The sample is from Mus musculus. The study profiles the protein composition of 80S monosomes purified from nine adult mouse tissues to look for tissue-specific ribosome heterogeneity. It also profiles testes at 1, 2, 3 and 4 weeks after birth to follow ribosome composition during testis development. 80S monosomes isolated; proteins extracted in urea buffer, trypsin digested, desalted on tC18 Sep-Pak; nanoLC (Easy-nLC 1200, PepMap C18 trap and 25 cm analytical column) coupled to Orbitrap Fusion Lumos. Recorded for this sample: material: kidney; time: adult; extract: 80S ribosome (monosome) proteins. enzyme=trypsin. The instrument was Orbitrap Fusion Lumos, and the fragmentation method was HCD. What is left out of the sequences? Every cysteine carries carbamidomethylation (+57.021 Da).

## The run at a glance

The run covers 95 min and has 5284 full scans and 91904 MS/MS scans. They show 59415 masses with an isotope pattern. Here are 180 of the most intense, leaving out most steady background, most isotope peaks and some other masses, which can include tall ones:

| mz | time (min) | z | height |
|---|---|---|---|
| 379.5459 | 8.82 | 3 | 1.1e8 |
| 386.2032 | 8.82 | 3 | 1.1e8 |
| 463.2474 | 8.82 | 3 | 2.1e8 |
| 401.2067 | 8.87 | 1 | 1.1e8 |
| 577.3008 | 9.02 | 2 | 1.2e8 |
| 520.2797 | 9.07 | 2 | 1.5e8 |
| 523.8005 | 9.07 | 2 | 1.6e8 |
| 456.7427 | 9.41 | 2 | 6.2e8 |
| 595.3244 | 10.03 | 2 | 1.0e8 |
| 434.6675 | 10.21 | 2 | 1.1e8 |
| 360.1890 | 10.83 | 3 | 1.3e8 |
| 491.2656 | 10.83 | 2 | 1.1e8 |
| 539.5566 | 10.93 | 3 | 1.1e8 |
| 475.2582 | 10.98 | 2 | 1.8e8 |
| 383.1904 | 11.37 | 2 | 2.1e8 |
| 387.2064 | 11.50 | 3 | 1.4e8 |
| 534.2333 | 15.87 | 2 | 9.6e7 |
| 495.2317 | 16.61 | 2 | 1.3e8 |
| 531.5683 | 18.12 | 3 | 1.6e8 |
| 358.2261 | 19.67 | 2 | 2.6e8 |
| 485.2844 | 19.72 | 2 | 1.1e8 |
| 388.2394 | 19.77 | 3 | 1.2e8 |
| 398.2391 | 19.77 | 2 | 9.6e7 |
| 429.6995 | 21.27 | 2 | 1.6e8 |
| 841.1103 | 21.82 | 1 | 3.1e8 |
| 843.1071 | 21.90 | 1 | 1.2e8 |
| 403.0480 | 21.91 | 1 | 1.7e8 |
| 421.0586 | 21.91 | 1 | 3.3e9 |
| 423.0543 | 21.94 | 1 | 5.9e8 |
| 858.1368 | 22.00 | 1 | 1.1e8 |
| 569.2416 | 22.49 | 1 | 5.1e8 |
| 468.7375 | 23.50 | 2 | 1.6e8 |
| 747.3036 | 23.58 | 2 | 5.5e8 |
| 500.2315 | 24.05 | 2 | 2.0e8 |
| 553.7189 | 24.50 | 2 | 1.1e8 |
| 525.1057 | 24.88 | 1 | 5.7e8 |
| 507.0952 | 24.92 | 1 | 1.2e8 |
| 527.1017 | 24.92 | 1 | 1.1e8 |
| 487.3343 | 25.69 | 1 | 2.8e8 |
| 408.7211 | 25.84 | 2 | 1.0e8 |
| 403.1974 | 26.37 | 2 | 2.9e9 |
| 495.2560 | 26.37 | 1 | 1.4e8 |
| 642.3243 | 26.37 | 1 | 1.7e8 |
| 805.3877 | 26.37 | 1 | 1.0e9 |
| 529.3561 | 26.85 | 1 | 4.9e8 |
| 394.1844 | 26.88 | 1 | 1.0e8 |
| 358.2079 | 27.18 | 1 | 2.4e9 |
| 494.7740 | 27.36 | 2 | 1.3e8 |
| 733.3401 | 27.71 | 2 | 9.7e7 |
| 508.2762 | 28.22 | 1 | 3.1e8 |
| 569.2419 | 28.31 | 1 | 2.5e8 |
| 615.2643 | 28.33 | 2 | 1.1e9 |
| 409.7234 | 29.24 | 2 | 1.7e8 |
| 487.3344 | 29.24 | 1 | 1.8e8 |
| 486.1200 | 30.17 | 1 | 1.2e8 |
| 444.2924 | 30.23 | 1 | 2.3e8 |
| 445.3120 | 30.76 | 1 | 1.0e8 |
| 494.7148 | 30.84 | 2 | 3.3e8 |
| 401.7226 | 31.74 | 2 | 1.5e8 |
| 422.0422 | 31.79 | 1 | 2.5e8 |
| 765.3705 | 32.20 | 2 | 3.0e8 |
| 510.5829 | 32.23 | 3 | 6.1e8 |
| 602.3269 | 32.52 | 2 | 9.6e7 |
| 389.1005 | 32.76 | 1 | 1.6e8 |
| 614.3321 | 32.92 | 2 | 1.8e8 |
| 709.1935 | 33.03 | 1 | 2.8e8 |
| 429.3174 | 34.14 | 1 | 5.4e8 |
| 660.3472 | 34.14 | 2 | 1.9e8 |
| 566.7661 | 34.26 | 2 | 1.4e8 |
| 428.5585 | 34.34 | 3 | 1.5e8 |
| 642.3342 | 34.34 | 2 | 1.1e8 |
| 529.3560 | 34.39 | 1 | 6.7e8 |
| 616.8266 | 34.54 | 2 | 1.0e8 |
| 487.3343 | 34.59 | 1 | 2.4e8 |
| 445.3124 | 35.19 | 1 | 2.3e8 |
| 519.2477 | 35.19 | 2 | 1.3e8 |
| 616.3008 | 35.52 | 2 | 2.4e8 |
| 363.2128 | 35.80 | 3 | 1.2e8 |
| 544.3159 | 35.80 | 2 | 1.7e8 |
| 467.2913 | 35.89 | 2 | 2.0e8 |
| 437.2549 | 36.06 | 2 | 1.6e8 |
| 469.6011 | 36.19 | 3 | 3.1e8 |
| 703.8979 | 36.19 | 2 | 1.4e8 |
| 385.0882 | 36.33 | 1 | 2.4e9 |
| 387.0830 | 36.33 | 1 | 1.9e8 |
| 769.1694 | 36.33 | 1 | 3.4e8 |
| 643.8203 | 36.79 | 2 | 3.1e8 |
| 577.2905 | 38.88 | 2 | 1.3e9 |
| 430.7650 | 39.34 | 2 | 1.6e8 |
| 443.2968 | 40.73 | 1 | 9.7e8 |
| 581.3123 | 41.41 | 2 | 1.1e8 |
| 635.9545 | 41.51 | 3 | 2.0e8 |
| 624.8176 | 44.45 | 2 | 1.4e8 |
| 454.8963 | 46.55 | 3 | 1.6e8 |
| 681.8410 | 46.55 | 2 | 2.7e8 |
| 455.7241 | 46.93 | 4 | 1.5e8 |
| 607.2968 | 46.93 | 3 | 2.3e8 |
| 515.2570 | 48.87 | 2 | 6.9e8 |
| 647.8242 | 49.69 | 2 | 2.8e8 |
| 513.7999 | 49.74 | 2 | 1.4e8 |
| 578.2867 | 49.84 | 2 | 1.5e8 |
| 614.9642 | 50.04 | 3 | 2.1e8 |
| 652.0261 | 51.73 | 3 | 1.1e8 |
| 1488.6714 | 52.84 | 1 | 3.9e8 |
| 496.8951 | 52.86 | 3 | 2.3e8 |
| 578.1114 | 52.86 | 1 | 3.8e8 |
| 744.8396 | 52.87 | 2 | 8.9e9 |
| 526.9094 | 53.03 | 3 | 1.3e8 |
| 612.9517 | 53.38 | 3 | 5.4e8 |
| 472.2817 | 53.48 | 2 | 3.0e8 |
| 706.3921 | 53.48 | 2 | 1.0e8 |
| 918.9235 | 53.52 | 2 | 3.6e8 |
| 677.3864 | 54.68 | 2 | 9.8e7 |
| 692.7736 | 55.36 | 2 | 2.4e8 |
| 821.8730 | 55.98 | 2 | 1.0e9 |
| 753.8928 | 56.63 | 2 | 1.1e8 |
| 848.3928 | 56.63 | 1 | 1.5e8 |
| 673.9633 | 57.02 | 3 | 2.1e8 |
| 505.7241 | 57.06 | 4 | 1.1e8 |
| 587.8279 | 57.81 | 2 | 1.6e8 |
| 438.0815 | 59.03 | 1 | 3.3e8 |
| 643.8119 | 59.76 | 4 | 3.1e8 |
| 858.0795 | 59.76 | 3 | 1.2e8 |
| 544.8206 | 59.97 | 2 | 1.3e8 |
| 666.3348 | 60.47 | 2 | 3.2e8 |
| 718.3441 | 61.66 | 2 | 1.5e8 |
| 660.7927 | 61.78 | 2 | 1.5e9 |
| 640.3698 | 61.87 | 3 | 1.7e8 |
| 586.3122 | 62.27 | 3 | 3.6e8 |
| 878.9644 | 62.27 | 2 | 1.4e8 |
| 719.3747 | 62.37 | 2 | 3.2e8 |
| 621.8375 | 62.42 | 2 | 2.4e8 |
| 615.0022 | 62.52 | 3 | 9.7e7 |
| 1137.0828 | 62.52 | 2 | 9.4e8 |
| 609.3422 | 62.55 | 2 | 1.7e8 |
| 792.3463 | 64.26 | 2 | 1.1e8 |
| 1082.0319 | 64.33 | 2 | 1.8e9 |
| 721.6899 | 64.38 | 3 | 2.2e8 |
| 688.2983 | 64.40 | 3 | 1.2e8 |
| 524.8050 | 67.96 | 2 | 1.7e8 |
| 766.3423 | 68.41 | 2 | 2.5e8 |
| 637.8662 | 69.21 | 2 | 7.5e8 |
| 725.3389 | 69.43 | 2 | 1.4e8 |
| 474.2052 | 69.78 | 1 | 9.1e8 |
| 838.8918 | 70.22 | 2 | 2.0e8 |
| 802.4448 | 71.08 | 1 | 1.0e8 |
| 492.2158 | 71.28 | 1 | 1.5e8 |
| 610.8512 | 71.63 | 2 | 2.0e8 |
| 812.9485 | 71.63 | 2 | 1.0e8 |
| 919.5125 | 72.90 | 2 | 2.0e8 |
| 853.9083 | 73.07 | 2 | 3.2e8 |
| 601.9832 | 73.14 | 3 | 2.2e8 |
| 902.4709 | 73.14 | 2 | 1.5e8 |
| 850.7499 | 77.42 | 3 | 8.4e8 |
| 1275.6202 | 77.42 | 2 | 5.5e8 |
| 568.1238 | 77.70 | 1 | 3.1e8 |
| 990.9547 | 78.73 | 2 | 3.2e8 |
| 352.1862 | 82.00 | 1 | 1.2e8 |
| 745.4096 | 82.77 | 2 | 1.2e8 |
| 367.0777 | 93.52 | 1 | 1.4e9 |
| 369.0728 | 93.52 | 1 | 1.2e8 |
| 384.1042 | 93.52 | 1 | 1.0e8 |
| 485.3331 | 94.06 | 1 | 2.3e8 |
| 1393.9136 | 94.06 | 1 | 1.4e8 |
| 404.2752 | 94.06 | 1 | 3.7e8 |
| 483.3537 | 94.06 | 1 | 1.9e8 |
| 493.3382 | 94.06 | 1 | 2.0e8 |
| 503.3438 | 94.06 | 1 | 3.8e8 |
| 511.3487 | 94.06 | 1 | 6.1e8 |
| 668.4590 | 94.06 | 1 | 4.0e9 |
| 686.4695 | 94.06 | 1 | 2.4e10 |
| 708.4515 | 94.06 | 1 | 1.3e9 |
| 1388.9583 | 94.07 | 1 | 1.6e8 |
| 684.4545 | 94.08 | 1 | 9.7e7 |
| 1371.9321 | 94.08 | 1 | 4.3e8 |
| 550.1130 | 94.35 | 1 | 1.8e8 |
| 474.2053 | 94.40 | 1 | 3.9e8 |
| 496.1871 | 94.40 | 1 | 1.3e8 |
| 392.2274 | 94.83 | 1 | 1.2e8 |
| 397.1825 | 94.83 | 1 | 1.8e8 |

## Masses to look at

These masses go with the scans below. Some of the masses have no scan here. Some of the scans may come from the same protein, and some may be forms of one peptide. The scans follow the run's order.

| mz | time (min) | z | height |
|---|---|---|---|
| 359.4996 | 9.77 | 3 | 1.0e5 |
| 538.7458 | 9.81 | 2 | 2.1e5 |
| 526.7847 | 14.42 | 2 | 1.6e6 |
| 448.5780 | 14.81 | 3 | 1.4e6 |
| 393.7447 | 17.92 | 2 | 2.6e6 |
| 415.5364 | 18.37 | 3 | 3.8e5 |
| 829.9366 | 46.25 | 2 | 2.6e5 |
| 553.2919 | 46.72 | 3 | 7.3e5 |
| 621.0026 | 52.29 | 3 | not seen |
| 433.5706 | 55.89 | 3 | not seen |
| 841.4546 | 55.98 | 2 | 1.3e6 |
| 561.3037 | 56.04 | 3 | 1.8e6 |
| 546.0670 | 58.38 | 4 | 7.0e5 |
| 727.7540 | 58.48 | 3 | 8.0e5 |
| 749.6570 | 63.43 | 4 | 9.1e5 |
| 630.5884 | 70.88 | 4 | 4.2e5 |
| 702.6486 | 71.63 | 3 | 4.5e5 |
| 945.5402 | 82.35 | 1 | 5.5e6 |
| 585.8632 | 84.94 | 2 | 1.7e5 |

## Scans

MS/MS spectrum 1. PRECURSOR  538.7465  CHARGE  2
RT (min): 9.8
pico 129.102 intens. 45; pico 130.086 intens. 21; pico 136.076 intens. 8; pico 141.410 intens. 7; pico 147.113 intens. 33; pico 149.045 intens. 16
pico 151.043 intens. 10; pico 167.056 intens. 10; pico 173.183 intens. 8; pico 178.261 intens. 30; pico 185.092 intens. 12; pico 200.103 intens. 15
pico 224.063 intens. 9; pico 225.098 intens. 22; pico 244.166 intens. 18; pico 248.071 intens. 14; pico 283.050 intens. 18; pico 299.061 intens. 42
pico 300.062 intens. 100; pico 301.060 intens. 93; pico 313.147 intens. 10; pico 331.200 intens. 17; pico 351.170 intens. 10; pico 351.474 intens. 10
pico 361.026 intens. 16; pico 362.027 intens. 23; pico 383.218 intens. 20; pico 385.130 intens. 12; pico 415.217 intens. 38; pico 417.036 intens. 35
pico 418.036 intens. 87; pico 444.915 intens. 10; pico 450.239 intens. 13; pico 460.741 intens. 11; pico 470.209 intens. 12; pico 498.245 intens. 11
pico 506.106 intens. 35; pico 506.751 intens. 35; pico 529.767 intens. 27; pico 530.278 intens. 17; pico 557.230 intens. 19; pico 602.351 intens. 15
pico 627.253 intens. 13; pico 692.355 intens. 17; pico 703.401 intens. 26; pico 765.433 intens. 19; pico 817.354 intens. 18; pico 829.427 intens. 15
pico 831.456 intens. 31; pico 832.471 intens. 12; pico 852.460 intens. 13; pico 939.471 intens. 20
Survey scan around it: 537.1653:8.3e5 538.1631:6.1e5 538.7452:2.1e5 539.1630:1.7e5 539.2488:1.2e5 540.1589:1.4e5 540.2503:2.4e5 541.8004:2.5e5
Candidate sequences:
1. SCHLEVGM(ox)K (prob. 99%)
From: Large ribosomal subunit protein bL9m (Mrpl9, Q99N94)
Matched peaks:
- 129.102: y1-18
- 130.086: y1-17
- 147.113: y1
- 248.071: b2
- 351.170: y3
- 383.218: y7-64^2
- 385.130: b3
- 415.217: y7^2
- 450.239: y4
- 506.751: precursor-64^2
- 627.253: b5
- 829.427: y7
Another precursor seems to contribute: SGTGATATVSPK, 2+, precursor 538.78. Ions: y2 244.166, y3 331.200, y6 602.351, y7 703.401, y9 831.456

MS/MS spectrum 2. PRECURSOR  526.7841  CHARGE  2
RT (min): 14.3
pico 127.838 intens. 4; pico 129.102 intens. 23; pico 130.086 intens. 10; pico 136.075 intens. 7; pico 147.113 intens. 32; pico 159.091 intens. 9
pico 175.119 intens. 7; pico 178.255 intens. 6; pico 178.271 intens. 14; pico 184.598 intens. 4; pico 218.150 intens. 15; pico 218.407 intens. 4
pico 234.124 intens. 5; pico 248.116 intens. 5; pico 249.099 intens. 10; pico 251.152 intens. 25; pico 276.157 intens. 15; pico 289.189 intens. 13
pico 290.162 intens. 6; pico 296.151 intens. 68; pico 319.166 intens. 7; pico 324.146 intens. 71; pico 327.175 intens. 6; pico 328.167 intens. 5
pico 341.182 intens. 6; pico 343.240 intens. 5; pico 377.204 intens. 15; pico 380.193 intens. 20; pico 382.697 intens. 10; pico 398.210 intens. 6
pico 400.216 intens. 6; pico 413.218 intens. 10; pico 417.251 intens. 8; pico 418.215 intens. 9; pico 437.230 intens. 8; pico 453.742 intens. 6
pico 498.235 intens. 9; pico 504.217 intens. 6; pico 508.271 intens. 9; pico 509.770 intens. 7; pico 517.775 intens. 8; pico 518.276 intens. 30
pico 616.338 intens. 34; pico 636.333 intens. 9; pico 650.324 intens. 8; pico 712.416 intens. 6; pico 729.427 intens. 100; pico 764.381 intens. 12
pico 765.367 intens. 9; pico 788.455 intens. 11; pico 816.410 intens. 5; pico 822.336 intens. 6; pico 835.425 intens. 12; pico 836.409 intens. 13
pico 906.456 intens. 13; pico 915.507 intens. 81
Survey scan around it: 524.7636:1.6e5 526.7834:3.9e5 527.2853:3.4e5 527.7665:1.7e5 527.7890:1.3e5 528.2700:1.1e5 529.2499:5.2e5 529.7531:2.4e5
Candidate sequences:
1. HWLAQQAAK (prob. 99%)
From: Large ribosomal subunit protein bL9m (Mrpl9, Q99N94)
Matched peaks:
- 129.102: y1-18
- 130.086: y1-17
- 147.113: y1
- 159.091: Imm-W
- 218.150: y2
- 289.189: y3
- 296.151: a2
- 324.146: b2
- 382.697: b6^2
- 400.216: y4-17
- 417.251: y4
- 418.215: b7^2
- 437.230: b3
- 453.742: b8^2
- 508.271: b4
- 517.775: precursor-18^2
- 518.276: precursor-17^2
- 616.338: y6
- 636.333: b5
- 729.427: y7
- 764.381: b6
- 835.425: b7
- 906.456: b8
- 915.507: y8

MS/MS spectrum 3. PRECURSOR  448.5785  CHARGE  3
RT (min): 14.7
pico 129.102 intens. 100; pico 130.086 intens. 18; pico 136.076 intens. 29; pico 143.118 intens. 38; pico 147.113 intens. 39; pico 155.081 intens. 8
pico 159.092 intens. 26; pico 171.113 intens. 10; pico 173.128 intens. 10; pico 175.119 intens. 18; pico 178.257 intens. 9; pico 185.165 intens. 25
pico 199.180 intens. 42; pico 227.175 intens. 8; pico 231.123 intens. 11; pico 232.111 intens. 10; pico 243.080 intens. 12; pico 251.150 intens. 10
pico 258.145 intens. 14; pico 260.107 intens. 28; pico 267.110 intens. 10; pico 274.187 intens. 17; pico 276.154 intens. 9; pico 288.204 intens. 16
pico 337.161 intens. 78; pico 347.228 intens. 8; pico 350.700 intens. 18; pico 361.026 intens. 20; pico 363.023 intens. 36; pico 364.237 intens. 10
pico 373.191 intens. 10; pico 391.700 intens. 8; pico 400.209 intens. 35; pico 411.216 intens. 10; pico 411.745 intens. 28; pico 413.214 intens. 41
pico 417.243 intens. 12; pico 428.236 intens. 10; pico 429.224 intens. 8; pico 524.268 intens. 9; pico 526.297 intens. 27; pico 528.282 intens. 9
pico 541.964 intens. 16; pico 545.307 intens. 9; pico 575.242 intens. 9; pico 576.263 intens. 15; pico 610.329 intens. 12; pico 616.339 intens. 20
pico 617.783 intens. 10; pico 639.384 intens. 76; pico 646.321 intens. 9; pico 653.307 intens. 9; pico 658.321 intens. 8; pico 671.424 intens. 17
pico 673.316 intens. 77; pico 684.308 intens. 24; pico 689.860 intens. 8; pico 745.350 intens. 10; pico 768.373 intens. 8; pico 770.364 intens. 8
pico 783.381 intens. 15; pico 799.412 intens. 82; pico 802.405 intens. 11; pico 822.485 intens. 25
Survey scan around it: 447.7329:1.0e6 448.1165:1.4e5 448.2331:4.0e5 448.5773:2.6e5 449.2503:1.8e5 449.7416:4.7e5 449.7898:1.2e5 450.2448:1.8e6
Relative to scan 2, the neutral mass is about 291.16 Da heavier. Shared peaks include that scan's y1, y4 and y6. Moved by the same mass, divided by the ion's charge: that scan's b4 to 799.412 (b6 here), b6^2 to 528.282 (b8^2 here).
Candidate sequences:
1. YKHWLAQQAAK (prob. 99%)
From: Large ribosomal subunit protein bL9m (Mrpl9, Q99N94)
Matched peaks:
- 129.102: y1-18
- 130.086: y1-17
- 136.076: Imm-Y
- 147.113: y1
- 159.092: Imm-W
- 391.700: b6-17^2
- 400.209: b6^2
- 411.216: b3-18
- 417.243: y4
- 429.224: b3
- 528.282: b8^2
- 545.307: y5
- 616.339: y6
- 799.412: b6

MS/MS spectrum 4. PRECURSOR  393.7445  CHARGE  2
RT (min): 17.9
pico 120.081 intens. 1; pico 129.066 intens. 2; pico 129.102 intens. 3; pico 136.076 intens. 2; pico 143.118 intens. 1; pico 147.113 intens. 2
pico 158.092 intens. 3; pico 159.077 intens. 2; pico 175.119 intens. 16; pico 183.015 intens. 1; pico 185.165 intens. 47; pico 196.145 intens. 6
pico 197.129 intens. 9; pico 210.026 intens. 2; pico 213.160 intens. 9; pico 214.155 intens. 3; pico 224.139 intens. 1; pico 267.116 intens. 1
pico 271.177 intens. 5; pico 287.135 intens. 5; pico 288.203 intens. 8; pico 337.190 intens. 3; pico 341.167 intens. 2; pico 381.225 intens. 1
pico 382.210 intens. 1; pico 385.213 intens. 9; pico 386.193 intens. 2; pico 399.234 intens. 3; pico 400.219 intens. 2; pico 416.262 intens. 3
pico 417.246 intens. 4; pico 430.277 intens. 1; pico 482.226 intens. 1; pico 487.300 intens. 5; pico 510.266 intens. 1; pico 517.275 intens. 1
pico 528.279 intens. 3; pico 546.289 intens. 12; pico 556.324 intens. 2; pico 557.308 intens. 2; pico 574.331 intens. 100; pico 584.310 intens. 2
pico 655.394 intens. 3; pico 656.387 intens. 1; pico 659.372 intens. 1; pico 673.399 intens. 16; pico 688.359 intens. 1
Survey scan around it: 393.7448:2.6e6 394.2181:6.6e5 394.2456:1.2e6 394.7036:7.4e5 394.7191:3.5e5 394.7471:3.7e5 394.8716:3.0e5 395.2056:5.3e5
Candidate sequences:
1. LVSAQIR (prob. 99%)
From: C-1-tetrahydrofolate synthase, cytoplasmic (Mthfd1, Q922D8)
Matched peaks:
- 158.092: y1-17
- 159.077: SA internal
- 175.119: y1
- 185.165: a2
- 213.160: b2
- 271.177: y2-17
- 287.135: SAQ internal
- 288.203: y2
- 399.234: y3-17
- 400.219: SAQI internal
- 416.262: y3
- 487.300: y4
- 556.324: y5-18
- 557.308: y5-17
- 574.331: y5
- 655.394: y6-18
- 673.399: y6

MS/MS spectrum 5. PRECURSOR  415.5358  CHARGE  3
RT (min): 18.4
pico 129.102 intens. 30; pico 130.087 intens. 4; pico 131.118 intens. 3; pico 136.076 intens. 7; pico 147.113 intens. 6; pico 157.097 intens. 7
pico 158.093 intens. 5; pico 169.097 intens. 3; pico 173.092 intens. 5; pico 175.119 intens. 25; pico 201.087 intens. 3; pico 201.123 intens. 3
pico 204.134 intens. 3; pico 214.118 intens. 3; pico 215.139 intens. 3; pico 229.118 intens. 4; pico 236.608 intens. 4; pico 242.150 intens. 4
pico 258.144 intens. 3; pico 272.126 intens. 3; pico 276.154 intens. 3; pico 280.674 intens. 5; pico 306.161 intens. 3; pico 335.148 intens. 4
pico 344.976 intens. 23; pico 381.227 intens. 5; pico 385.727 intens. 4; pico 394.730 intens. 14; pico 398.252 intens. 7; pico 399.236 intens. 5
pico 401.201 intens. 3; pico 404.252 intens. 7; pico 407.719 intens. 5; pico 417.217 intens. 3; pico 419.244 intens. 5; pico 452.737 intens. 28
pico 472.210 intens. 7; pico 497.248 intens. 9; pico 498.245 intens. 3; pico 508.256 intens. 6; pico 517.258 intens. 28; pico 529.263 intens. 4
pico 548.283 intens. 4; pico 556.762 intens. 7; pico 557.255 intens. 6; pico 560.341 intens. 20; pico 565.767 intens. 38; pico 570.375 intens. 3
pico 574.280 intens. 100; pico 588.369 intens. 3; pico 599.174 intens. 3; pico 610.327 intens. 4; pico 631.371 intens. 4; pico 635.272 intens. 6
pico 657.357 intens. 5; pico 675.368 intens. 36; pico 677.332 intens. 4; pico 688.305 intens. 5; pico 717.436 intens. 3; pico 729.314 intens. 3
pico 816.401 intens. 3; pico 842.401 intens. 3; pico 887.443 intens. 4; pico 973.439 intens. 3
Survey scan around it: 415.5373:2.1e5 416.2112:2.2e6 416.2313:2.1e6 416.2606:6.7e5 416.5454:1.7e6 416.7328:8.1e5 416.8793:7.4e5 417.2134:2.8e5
Candidate sequences: no peptide assigned

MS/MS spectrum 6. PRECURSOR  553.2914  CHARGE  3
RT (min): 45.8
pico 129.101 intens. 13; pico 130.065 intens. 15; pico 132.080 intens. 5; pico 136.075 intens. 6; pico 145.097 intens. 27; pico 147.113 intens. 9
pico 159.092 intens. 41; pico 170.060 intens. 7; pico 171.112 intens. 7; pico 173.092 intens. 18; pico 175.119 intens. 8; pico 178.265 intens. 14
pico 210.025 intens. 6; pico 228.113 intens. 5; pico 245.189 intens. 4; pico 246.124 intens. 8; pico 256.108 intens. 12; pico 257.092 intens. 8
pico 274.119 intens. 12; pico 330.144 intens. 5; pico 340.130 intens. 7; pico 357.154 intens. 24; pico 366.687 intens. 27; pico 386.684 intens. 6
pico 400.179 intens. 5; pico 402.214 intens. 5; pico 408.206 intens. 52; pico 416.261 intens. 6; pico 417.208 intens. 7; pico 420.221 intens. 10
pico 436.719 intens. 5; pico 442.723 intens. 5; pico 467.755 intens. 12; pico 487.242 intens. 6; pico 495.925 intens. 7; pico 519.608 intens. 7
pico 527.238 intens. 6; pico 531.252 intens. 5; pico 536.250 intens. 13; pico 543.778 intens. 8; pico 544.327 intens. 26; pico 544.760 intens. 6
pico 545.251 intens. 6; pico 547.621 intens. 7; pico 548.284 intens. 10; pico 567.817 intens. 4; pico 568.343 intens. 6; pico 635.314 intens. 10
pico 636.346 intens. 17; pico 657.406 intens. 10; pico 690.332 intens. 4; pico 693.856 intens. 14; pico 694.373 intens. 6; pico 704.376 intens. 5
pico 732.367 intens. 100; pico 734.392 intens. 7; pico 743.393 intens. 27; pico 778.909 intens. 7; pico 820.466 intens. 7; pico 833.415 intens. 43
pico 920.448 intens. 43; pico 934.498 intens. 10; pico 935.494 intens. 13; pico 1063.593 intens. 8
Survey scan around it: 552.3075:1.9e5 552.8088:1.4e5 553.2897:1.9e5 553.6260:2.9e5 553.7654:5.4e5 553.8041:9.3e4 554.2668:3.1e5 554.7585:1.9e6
Candidate sequences:
1. TAVDHAKDYIQQLR (prob. 99%)
From: Large ribosomal subunit protein uL22m (Mrpl22, Q8BU88)
Matched peaks:
- 136.075: Imm-Y
- 145.097: a2
- 173.092: b2
- 175.119: y1
- 416.261: y3
- 519.608: y13^3
- 547.621: precursor-17^3
- 567.817: y9^2
- 636.346: y10^2
- 657.406: y5
- 693.856: y11^2
- 734.392: y12-18^2
- 743.393: y12^2
- 778.909: y13^2
- 820.466: y6
- 935.494: y7
- 1063.593: y8
Another precursor seems to contribute: WSTPSGASWK, 2+, precursor 553.77. Ions: y1 147.113, b2 274.119, y3 420.221, y5 548.284, y6 635.314, y7 732.367, y8 833.415, y9 920.448

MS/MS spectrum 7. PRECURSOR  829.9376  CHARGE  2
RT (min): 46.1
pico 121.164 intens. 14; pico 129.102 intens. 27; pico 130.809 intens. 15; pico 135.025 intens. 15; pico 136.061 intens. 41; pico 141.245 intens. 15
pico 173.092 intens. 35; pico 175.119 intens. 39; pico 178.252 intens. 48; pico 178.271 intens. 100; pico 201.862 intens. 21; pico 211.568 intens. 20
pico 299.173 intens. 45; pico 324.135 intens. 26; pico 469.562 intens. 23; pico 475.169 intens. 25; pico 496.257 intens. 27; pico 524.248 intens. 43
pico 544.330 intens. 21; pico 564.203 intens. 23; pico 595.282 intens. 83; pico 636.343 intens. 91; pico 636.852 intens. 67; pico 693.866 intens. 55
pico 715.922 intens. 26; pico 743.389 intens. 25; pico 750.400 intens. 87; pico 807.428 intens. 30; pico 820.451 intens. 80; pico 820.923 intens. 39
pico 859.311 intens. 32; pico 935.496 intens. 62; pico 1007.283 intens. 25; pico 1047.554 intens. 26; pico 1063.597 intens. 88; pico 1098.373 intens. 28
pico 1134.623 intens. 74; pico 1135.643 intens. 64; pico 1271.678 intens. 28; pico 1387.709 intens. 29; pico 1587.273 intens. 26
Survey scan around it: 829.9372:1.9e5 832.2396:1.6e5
Candidate sequences:
1. TAVDHAKDYIQQLR at M+1 (prob. 99%)
From: Large ribosomal subunit protein uL22m (Mrpl22, Q8BU88)
Matched peaks:
- 173.092: b2
- 175.119: y1
- 524.248: b5
- 544.330: y4
- 595.282: b6
- 636.343: y10^2
- 693.866: y11^2
- 743.389: y12^2
- 820.923: precursor-17^2
- 935.496: y7
- 1063.597: y8
- 1134.623: y9
- 1271.678: y10

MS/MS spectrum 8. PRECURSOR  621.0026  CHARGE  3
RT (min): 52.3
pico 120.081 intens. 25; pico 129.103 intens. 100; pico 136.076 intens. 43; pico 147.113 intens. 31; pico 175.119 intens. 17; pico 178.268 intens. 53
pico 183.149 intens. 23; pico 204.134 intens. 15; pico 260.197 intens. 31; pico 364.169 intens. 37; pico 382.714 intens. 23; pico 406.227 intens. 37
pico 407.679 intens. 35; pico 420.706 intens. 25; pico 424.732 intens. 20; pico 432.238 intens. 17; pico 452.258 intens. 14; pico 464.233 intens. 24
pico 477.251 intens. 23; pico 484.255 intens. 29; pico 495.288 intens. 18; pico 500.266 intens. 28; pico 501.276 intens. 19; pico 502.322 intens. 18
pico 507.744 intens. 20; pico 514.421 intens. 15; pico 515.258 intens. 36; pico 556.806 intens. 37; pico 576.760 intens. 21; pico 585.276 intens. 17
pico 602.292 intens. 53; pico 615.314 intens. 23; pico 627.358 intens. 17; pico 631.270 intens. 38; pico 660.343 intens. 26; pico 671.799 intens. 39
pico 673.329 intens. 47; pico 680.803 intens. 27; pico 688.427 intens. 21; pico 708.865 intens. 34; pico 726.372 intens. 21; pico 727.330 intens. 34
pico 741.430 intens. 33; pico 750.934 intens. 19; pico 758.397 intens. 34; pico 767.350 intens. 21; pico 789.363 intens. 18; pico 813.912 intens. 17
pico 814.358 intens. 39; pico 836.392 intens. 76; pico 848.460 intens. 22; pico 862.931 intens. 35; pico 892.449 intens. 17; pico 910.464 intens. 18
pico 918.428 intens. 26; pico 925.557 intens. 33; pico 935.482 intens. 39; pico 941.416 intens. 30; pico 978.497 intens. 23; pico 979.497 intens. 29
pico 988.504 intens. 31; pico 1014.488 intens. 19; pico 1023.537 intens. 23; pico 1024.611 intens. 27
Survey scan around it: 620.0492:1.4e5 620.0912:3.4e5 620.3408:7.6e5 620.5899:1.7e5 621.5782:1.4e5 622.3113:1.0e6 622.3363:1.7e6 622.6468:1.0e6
Candidate sequences:
1. NKLLSQGLAVYASPENR at M+1 (prob. 90%)
From: Large ribosomal subunit protein bL9m (Mrpl9, Q99N94)
Matched peaks:
- 136.076: Imm-Y
- 175.119: y1
- 515.258: y4
- 602.292: y5
- 673.329: y6
- 741.430: b7
- 836.392: y7
- 918.428: y8-17
- 925.557: b9
- 1024.611: b10

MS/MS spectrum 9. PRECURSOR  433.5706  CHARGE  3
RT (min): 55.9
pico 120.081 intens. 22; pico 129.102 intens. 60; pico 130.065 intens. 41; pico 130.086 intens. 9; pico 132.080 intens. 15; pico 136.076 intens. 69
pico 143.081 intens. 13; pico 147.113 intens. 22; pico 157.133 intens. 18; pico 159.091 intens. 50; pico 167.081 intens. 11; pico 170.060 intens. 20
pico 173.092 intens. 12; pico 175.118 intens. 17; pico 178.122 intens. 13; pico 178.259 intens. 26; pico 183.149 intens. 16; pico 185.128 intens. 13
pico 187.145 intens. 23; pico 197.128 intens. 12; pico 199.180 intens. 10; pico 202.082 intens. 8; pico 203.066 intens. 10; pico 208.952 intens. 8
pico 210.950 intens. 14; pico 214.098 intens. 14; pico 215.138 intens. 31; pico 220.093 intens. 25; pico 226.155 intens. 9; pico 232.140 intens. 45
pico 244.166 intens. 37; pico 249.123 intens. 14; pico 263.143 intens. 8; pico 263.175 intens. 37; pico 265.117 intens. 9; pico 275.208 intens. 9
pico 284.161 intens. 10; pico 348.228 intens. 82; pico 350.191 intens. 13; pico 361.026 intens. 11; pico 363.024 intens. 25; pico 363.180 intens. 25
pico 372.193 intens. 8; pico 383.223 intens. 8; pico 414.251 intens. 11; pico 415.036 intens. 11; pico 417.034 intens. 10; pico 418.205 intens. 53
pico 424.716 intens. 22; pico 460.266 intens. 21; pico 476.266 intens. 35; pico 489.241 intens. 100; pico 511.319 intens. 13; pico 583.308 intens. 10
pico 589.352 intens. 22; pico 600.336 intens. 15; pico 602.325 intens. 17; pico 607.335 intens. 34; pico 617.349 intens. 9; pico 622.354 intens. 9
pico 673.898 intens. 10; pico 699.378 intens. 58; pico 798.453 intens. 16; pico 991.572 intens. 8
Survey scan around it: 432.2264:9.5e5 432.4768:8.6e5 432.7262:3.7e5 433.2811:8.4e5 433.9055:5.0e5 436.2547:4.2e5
Candidate sequences:
1. WWKVPLAGEGR (prob. 99%)
From: Large ribosomal subunit protein bL9m (Mrpl9, Q99N94)
Matched peaks:
- 159.091: Imm-W
- 175.118: y1
- 232.140: y2
- 350.191: y7^2
- 414.251: WKV internal
- 418.205: y4
- 489.241: y5
- 583.308: b4-17
- 600.336: b4
- 602.325: y6
- 699.378: y7
- 798.453: y8

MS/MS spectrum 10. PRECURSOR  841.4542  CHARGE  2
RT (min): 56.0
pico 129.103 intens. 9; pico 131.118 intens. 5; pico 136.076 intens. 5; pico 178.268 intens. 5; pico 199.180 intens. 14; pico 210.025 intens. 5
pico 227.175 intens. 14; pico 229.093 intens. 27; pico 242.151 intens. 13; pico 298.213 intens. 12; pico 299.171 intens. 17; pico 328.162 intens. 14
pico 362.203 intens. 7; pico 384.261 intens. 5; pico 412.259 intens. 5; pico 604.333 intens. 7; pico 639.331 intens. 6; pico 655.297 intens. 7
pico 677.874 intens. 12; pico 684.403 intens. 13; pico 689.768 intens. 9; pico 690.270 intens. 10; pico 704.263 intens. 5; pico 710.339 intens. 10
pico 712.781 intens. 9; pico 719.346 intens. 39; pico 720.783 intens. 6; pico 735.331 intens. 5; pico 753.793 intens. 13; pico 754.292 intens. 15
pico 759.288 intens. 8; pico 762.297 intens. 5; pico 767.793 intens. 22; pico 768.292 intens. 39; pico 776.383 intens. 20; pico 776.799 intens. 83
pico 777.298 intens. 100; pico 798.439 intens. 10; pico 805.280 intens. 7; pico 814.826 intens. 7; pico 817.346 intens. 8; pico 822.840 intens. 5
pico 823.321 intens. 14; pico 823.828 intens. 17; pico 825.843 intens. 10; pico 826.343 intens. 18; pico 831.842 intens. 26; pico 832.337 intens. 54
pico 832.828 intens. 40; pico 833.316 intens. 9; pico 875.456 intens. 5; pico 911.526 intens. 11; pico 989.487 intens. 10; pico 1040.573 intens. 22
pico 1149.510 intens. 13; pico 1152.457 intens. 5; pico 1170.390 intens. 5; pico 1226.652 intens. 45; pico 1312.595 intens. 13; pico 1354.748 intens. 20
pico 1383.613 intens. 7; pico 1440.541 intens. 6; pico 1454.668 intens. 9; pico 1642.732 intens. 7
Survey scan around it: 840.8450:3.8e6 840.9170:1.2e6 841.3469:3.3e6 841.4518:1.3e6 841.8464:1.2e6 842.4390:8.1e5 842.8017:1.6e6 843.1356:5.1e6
Candidate sequences:
1. NNVKWELNPEIVAR (prob. 99%)
From: Large ribosomal subunit protein bL9m (Mrpl9, Q99N94)
Matched peaks:
- 229.093: b2
- 328.162: b3
- 677.874: y11^2
- 684.403: y6
- 798.439: y7
- 911.526: y8
- 1040.573: y9
- 1226.652: y10
- 1354.748: y11
Another precursor seems to contribute: LIAAYCNVGDIEGASK, 2+, precursor 840.91. Ions: b2 227.175, b3 298.213, y4 362.203, y6 604.333, y10 989.487, y13 1383.613

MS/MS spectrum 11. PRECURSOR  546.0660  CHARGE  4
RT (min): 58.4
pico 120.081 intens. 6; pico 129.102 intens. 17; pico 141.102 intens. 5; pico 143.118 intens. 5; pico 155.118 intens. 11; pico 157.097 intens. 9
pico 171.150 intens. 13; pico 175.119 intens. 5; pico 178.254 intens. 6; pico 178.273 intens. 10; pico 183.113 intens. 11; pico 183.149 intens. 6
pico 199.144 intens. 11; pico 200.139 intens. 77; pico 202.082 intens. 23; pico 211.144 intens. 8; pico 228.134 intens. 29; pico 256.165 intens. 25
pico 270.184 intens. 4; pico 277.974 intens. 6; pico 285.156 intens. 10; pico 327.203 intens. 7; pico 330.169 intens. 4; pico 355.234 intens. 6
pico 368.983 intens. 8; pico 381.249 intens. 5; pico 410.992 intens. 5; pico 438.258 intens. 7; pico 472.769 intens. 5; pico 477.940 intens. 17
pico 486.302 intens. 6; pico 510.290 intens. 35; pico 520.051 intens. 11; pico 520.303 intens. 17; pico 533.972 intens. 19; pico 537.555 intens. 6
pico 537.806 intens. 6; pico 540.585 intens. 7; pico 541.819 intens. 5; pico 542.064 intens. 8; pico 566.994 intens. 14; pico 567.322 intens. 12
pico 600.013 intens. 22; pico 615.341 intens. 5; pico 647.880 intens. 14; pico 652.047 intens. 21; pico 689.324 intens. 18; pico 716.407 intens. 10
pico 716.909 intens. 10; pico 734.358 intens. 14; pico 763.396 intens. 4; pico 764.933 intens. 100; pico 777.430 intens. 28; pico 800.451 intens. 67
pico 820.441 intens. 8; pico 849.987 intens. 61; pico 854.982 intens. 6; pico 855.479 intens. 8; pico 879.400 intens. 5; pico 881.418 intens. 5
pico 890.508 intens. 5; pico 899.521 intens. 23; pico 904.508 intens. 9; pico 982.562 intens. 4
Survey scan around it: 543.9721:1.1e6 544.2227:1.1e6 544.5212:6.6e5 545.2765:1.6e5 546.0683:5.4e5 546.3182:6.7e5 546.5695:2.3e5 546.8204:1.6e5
Candidate sequences:
1. NLGVVVAPHALRLPEEPITR (prob. 99%)
From: Large ribosomal subunit protein bL9m (Mrpl9, Q99N94)
Matched peaks:
- 129.102: GV-28 internal
- 157.097: GV internal
- 171.150: VV-28 internal
- 175.119: y1
- 183.149: LP-28 internal
- 199.144: VV internal
- 200.139: a2
- 211.144: LP internal
- 228.134: b2
- 256.165: GVV internal
- 270.184: LGV internal
- 285.156: b3
- 355.234: GVVV internal
- 477.940: y12^3
- 486.302: y4
- 510.290: y13^3
- 533.972: y14^3
- 566.994: y15^3
- 600.013: y16^3
- 615.341: y5
- 647.880: y11^2
- 652.047: y18^3
- 716.407: y12^2
- 716.909: y12^2+i
- 764.933: y13^2
- 800.451: y14^2
- 849.987: y15^2
- 890.508: y16-18^2
- 899.521: y16^2

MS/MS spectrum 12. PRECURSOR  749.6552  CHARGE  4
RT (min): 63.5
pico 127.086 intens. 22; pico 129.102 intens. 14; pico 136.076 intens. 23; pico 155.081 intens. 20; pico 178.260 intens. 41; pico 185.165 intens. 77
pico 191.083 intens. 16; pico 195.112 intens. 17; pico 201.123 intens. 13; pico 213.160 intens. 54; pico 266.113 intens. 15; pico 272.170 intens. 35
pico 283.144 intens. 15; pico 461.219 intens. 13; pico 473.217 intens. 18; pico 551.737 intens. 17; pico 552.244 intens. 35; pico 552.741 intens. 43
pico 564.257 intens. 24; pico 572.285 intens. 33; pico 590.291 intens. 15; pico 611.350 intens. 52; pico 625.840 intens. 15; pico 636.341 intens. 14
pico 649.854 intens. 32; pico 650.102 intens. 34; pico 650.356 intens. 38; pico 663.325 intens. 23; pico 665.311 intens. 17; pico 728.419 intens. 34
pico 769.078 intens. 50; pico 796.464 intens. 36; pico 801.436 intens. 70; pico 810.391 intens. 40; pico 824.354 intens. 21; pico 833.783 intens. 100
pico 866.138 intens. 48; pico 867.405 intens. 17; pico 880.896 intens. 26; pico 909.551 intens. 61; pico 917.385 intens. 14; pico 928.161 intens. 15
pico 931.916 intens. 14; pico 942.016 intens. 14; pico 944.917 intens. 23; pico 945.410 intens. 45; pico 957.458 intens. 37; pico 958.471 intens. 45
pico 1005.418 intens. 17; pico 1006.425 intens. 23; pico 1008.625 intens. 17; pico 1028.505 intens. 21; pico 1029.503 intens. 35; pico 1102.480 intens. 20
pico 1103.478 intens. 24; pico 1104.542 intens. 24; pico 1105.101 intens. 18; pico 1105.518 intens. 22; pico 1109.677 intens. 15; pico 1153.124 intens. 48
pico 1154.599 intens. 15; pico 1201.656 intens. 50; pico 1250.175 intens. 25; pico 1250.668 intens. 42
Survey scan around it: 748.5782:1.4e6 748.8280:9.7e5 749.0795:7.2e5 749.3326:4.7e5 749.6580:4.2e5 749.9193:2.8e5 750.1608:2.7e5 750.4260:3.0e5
Candidate sequences:
1. LVEGPPPPPEVPKTAVDHAKDYIQQLR at M+1 (prob. 80%)
From: Large ribosomal subunit protein uL22m (Mrpl22, Q8BU88), if the peptide is right
Matched peaks:
- 136.076: Imm-Y
- 185.165: a2
- 213.160: b2
- 769.078: y20^3
- 801.436: y21^3
- 833.783: y22^3
- 866.138: y23^3
- 928.161: y25^3
- 942.016: y16^2
- 1153.124: y20^2
- 1201.656: y21^2
- 1250.175: y22^2
- 1250.668: y22^2+i

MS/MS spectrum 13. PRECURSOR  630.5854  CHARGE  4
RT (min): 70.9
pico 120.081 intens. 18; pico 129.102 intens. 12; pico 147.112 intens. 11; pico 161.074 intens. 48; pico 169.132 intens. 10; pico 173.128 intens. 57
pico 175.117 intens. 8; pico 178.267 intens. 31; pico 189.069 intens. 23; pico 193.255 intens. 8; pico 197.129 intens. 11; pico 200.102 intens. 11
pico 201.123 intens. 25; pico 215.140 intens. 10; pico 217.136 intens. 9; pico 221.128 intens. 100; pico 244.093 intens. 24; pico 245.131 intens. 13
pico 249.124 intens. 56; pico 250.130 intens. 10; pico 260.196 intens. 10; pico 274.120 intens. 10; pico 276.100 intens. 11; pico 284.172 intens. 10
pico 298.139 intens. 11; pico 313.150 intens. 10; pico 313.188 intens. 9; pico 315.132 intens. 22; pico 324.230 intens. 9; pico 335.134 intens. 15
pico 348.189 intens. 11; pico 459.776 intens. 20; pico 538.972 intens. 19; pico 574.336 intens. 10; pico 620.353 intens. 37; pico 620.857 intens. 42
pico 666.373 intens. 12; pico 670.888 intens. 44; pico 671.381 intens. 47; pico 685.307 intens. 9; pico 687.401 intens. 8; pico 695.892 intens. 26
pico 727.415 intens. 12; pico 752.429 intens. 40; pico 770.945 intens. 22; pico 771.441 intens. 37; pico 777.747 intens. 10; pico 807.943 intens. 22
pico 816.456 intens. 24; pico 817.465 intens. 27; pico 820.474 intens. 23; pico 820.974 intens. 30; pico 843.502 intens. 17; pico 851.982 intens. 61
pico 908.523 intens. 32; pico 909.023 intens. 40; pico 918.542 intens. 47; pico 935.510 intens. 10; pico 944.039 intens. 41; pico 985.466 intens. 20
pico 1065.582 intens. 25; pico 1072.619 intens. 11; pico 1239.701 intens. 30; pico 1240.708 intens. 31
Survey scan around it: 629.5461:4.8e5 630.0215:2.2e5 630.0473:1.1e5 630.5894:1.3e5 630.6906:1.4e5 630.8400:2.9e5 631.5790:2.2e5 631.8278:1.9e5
Candidate sequences:
1. GMSIDQALAQLEFNDKKGAQIIK at M+1 (prob. 85%)
From: Large ribosomal subunit protein uL22m (Mrpl22, Q8BU88)
Matched peaks:
- 120.081: Imm-F
- 129.102: y1-18
- 147.112: y1
- 161.074: a2
- 189.069: b2
- 260.196: y2
- 276.100: b3
- 313.188: QAL internal
- 315.132: DQA internal
- 685.307: b7-18
- 695.892: y12^2
- 752.429: y13^2
- 807.943: y14-17^2
- 816.456: y14^2
- 851.982: y15^2
- 908.523: y16^2
- 909.023: y16^2+i
- 935.510: y17-17^2
- 944.039: y17^2
- 1065.582: y19^2

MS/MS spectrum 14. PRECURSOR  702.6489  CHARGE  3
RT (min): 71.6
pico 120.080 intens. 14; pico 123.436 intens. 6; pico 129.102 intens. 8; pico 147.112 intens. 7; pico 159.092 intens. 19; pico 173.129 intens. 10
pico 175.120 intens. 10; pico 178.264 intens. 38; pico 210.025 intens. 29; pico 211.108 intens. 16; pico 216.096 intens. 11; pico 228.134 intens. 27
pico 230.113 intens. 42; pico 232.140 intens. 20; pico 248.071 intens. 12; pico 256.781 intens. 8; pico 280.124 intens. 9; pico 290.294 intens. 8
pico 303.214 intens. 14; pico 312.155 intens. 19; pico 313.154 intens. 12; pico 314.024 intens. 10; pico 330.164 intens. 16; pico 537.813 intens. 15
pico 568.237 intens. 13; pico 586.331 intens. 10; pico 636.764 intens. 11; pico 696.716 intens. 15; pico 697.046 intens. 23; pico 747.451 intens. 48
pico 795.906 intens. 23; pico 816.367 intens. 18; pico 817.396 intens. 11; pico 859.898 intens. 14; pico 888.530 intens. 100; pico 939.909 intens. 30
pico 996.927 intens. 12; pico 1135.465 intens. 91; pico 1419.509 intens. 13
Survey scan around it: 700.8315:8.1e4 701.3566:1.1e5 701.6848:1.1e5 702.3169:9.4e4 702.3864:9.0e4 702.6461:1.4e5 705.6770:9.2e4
Candidate sequences:
1. LNCSLFVHPWDMQMDGR (prob. 99%)
From: 2-amino-3-carboxymuconate-6-semialdehyde decarboxylase (Acmsd, Q8R519)
Matched peaks:
- 120.080: Imm-F
- 159.092: Imm-W
- 175.120: y1
- 211.108: b2-17
- 228.134: b2
- 232.140: y2
- 568.237: y9^2
- 636.764: y10^2
- 816.367: y13^2
- 817.396: b7-17
- 859.898: y14^2
- 939.909: y15^2
- 996.927: y16^2
- 1135.465: y9

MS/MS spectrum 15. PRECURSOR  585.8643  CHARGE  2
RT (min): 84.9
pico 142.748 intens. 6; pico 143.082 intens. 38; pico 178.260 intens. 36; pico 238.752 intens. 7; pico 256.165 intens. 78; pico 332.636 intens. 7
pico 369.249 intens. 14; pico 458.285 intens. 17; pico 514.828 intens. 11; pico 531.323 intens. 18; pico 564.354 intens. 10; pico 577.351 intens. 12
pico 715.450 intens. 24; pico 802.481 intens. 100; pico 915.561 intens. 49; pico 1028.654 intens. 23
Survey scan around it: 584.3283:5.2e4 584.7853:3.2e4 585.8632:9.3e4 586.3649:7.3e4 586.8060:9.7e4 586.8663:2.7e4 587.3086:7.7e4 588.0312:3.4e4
Candidate sequences:
1. (carb)-VLLSALDRLK (prob. 85%)
From: C-1-tetrahydrofolate synthase, cytoplasmic (Mthfd1, Q922D8)
Matched peaks:
- 143.082: b1
- 256.165: b2
- 369.249: b3
- 458.285: y8^2
- 514.828: y9^2
- 531.323: y4
- 577.351: precursor-17^2
- 715.450: y6
- 802.481: y7
- 915.561: y8
- 1028.654: y9

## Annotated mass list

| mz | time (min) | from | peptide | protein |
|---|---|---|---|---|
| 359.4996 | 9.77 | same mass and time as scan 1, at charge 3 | SCHLEVGM(ox)K | Mrpl9 |
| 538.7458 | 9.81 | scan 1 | SCHLEVGM(ox)K | Mrpl9 |
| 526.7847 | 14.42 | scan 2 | HWLAQQAAK | Mrpl9 |
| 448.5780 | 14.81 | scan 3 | YKHWLAQQAAK | Mrpl9 |
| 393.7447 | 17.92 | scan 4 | LVSAQIR | Mthfd1 |
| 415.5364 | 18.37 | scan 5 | unassigned | - |
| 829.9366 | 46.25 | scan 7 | TAVDHAKDYIQQLR at M+1 | Mrpl22 |
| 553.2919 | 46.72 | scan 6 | TAVDHAKDYIQQLR | Mrpl22 |
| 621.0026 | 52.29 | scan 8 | NKLLSQGLAVYASPENR at M+1 | Mrpl9 |
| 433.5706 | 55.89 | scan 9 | WWKVPLAGEGR | Mrpl9 |
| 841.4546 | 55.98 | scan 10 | NNVKWELNPEIVAR | Mrpl9 |
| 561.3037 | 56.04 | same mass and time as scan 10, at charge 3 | NNVKWELNPEIVAR | Mrpl9 |
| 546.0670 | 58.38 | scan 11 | NLGVVVAPHALRLPEEPITR | Mrpl9 |
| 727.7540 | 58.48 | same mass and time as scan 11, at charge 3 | NLGVVVAPHALRLPEEPITR | Mrpl9 |
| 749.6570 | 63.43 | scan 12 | LVEGPPPPPEVPKTAVDHAKDYIQQLR at M+1 (uncertain) | Mrpl22, if the peptide is right |
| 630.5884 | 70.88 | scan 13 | GMSIDQALAQLEFNDKKGAQIIK at M+1 | Mrpl22 |
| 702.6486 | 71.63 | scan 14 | LNCSLFVHPWDMQMDGR | Acmsd |
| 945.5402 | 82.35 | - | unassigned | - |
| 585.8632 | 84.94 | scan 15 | (carb)-VLLSALDRLK | Mthfd1 |

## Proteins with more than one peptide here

- Scans 1, 2, 3, 8, 9, 10 and 11: 7 peptides of Large ribosomal subunit protein bL9m (Mrpl9, Q99N94). These scans cover residues 56-66, 118-134, 166-188, 193-212 and 245-255 of its 265 residues.
- Scans 4 and 15: 2 peptides of C-1-tetrahydrofolate synthase, cytoplasmic (Mthfd1, Q922D8). These scans cover residues 11-17 and 355-364 of its 935 residues.
- Scans 6, 7 and 13: 2 peptides of Large ribosomal subunit protein uL22m (Mrpl22, Q8BU88). These scans cover residues 90-112 and 185-198 of its 206 residues. Scan 12 may belong here too.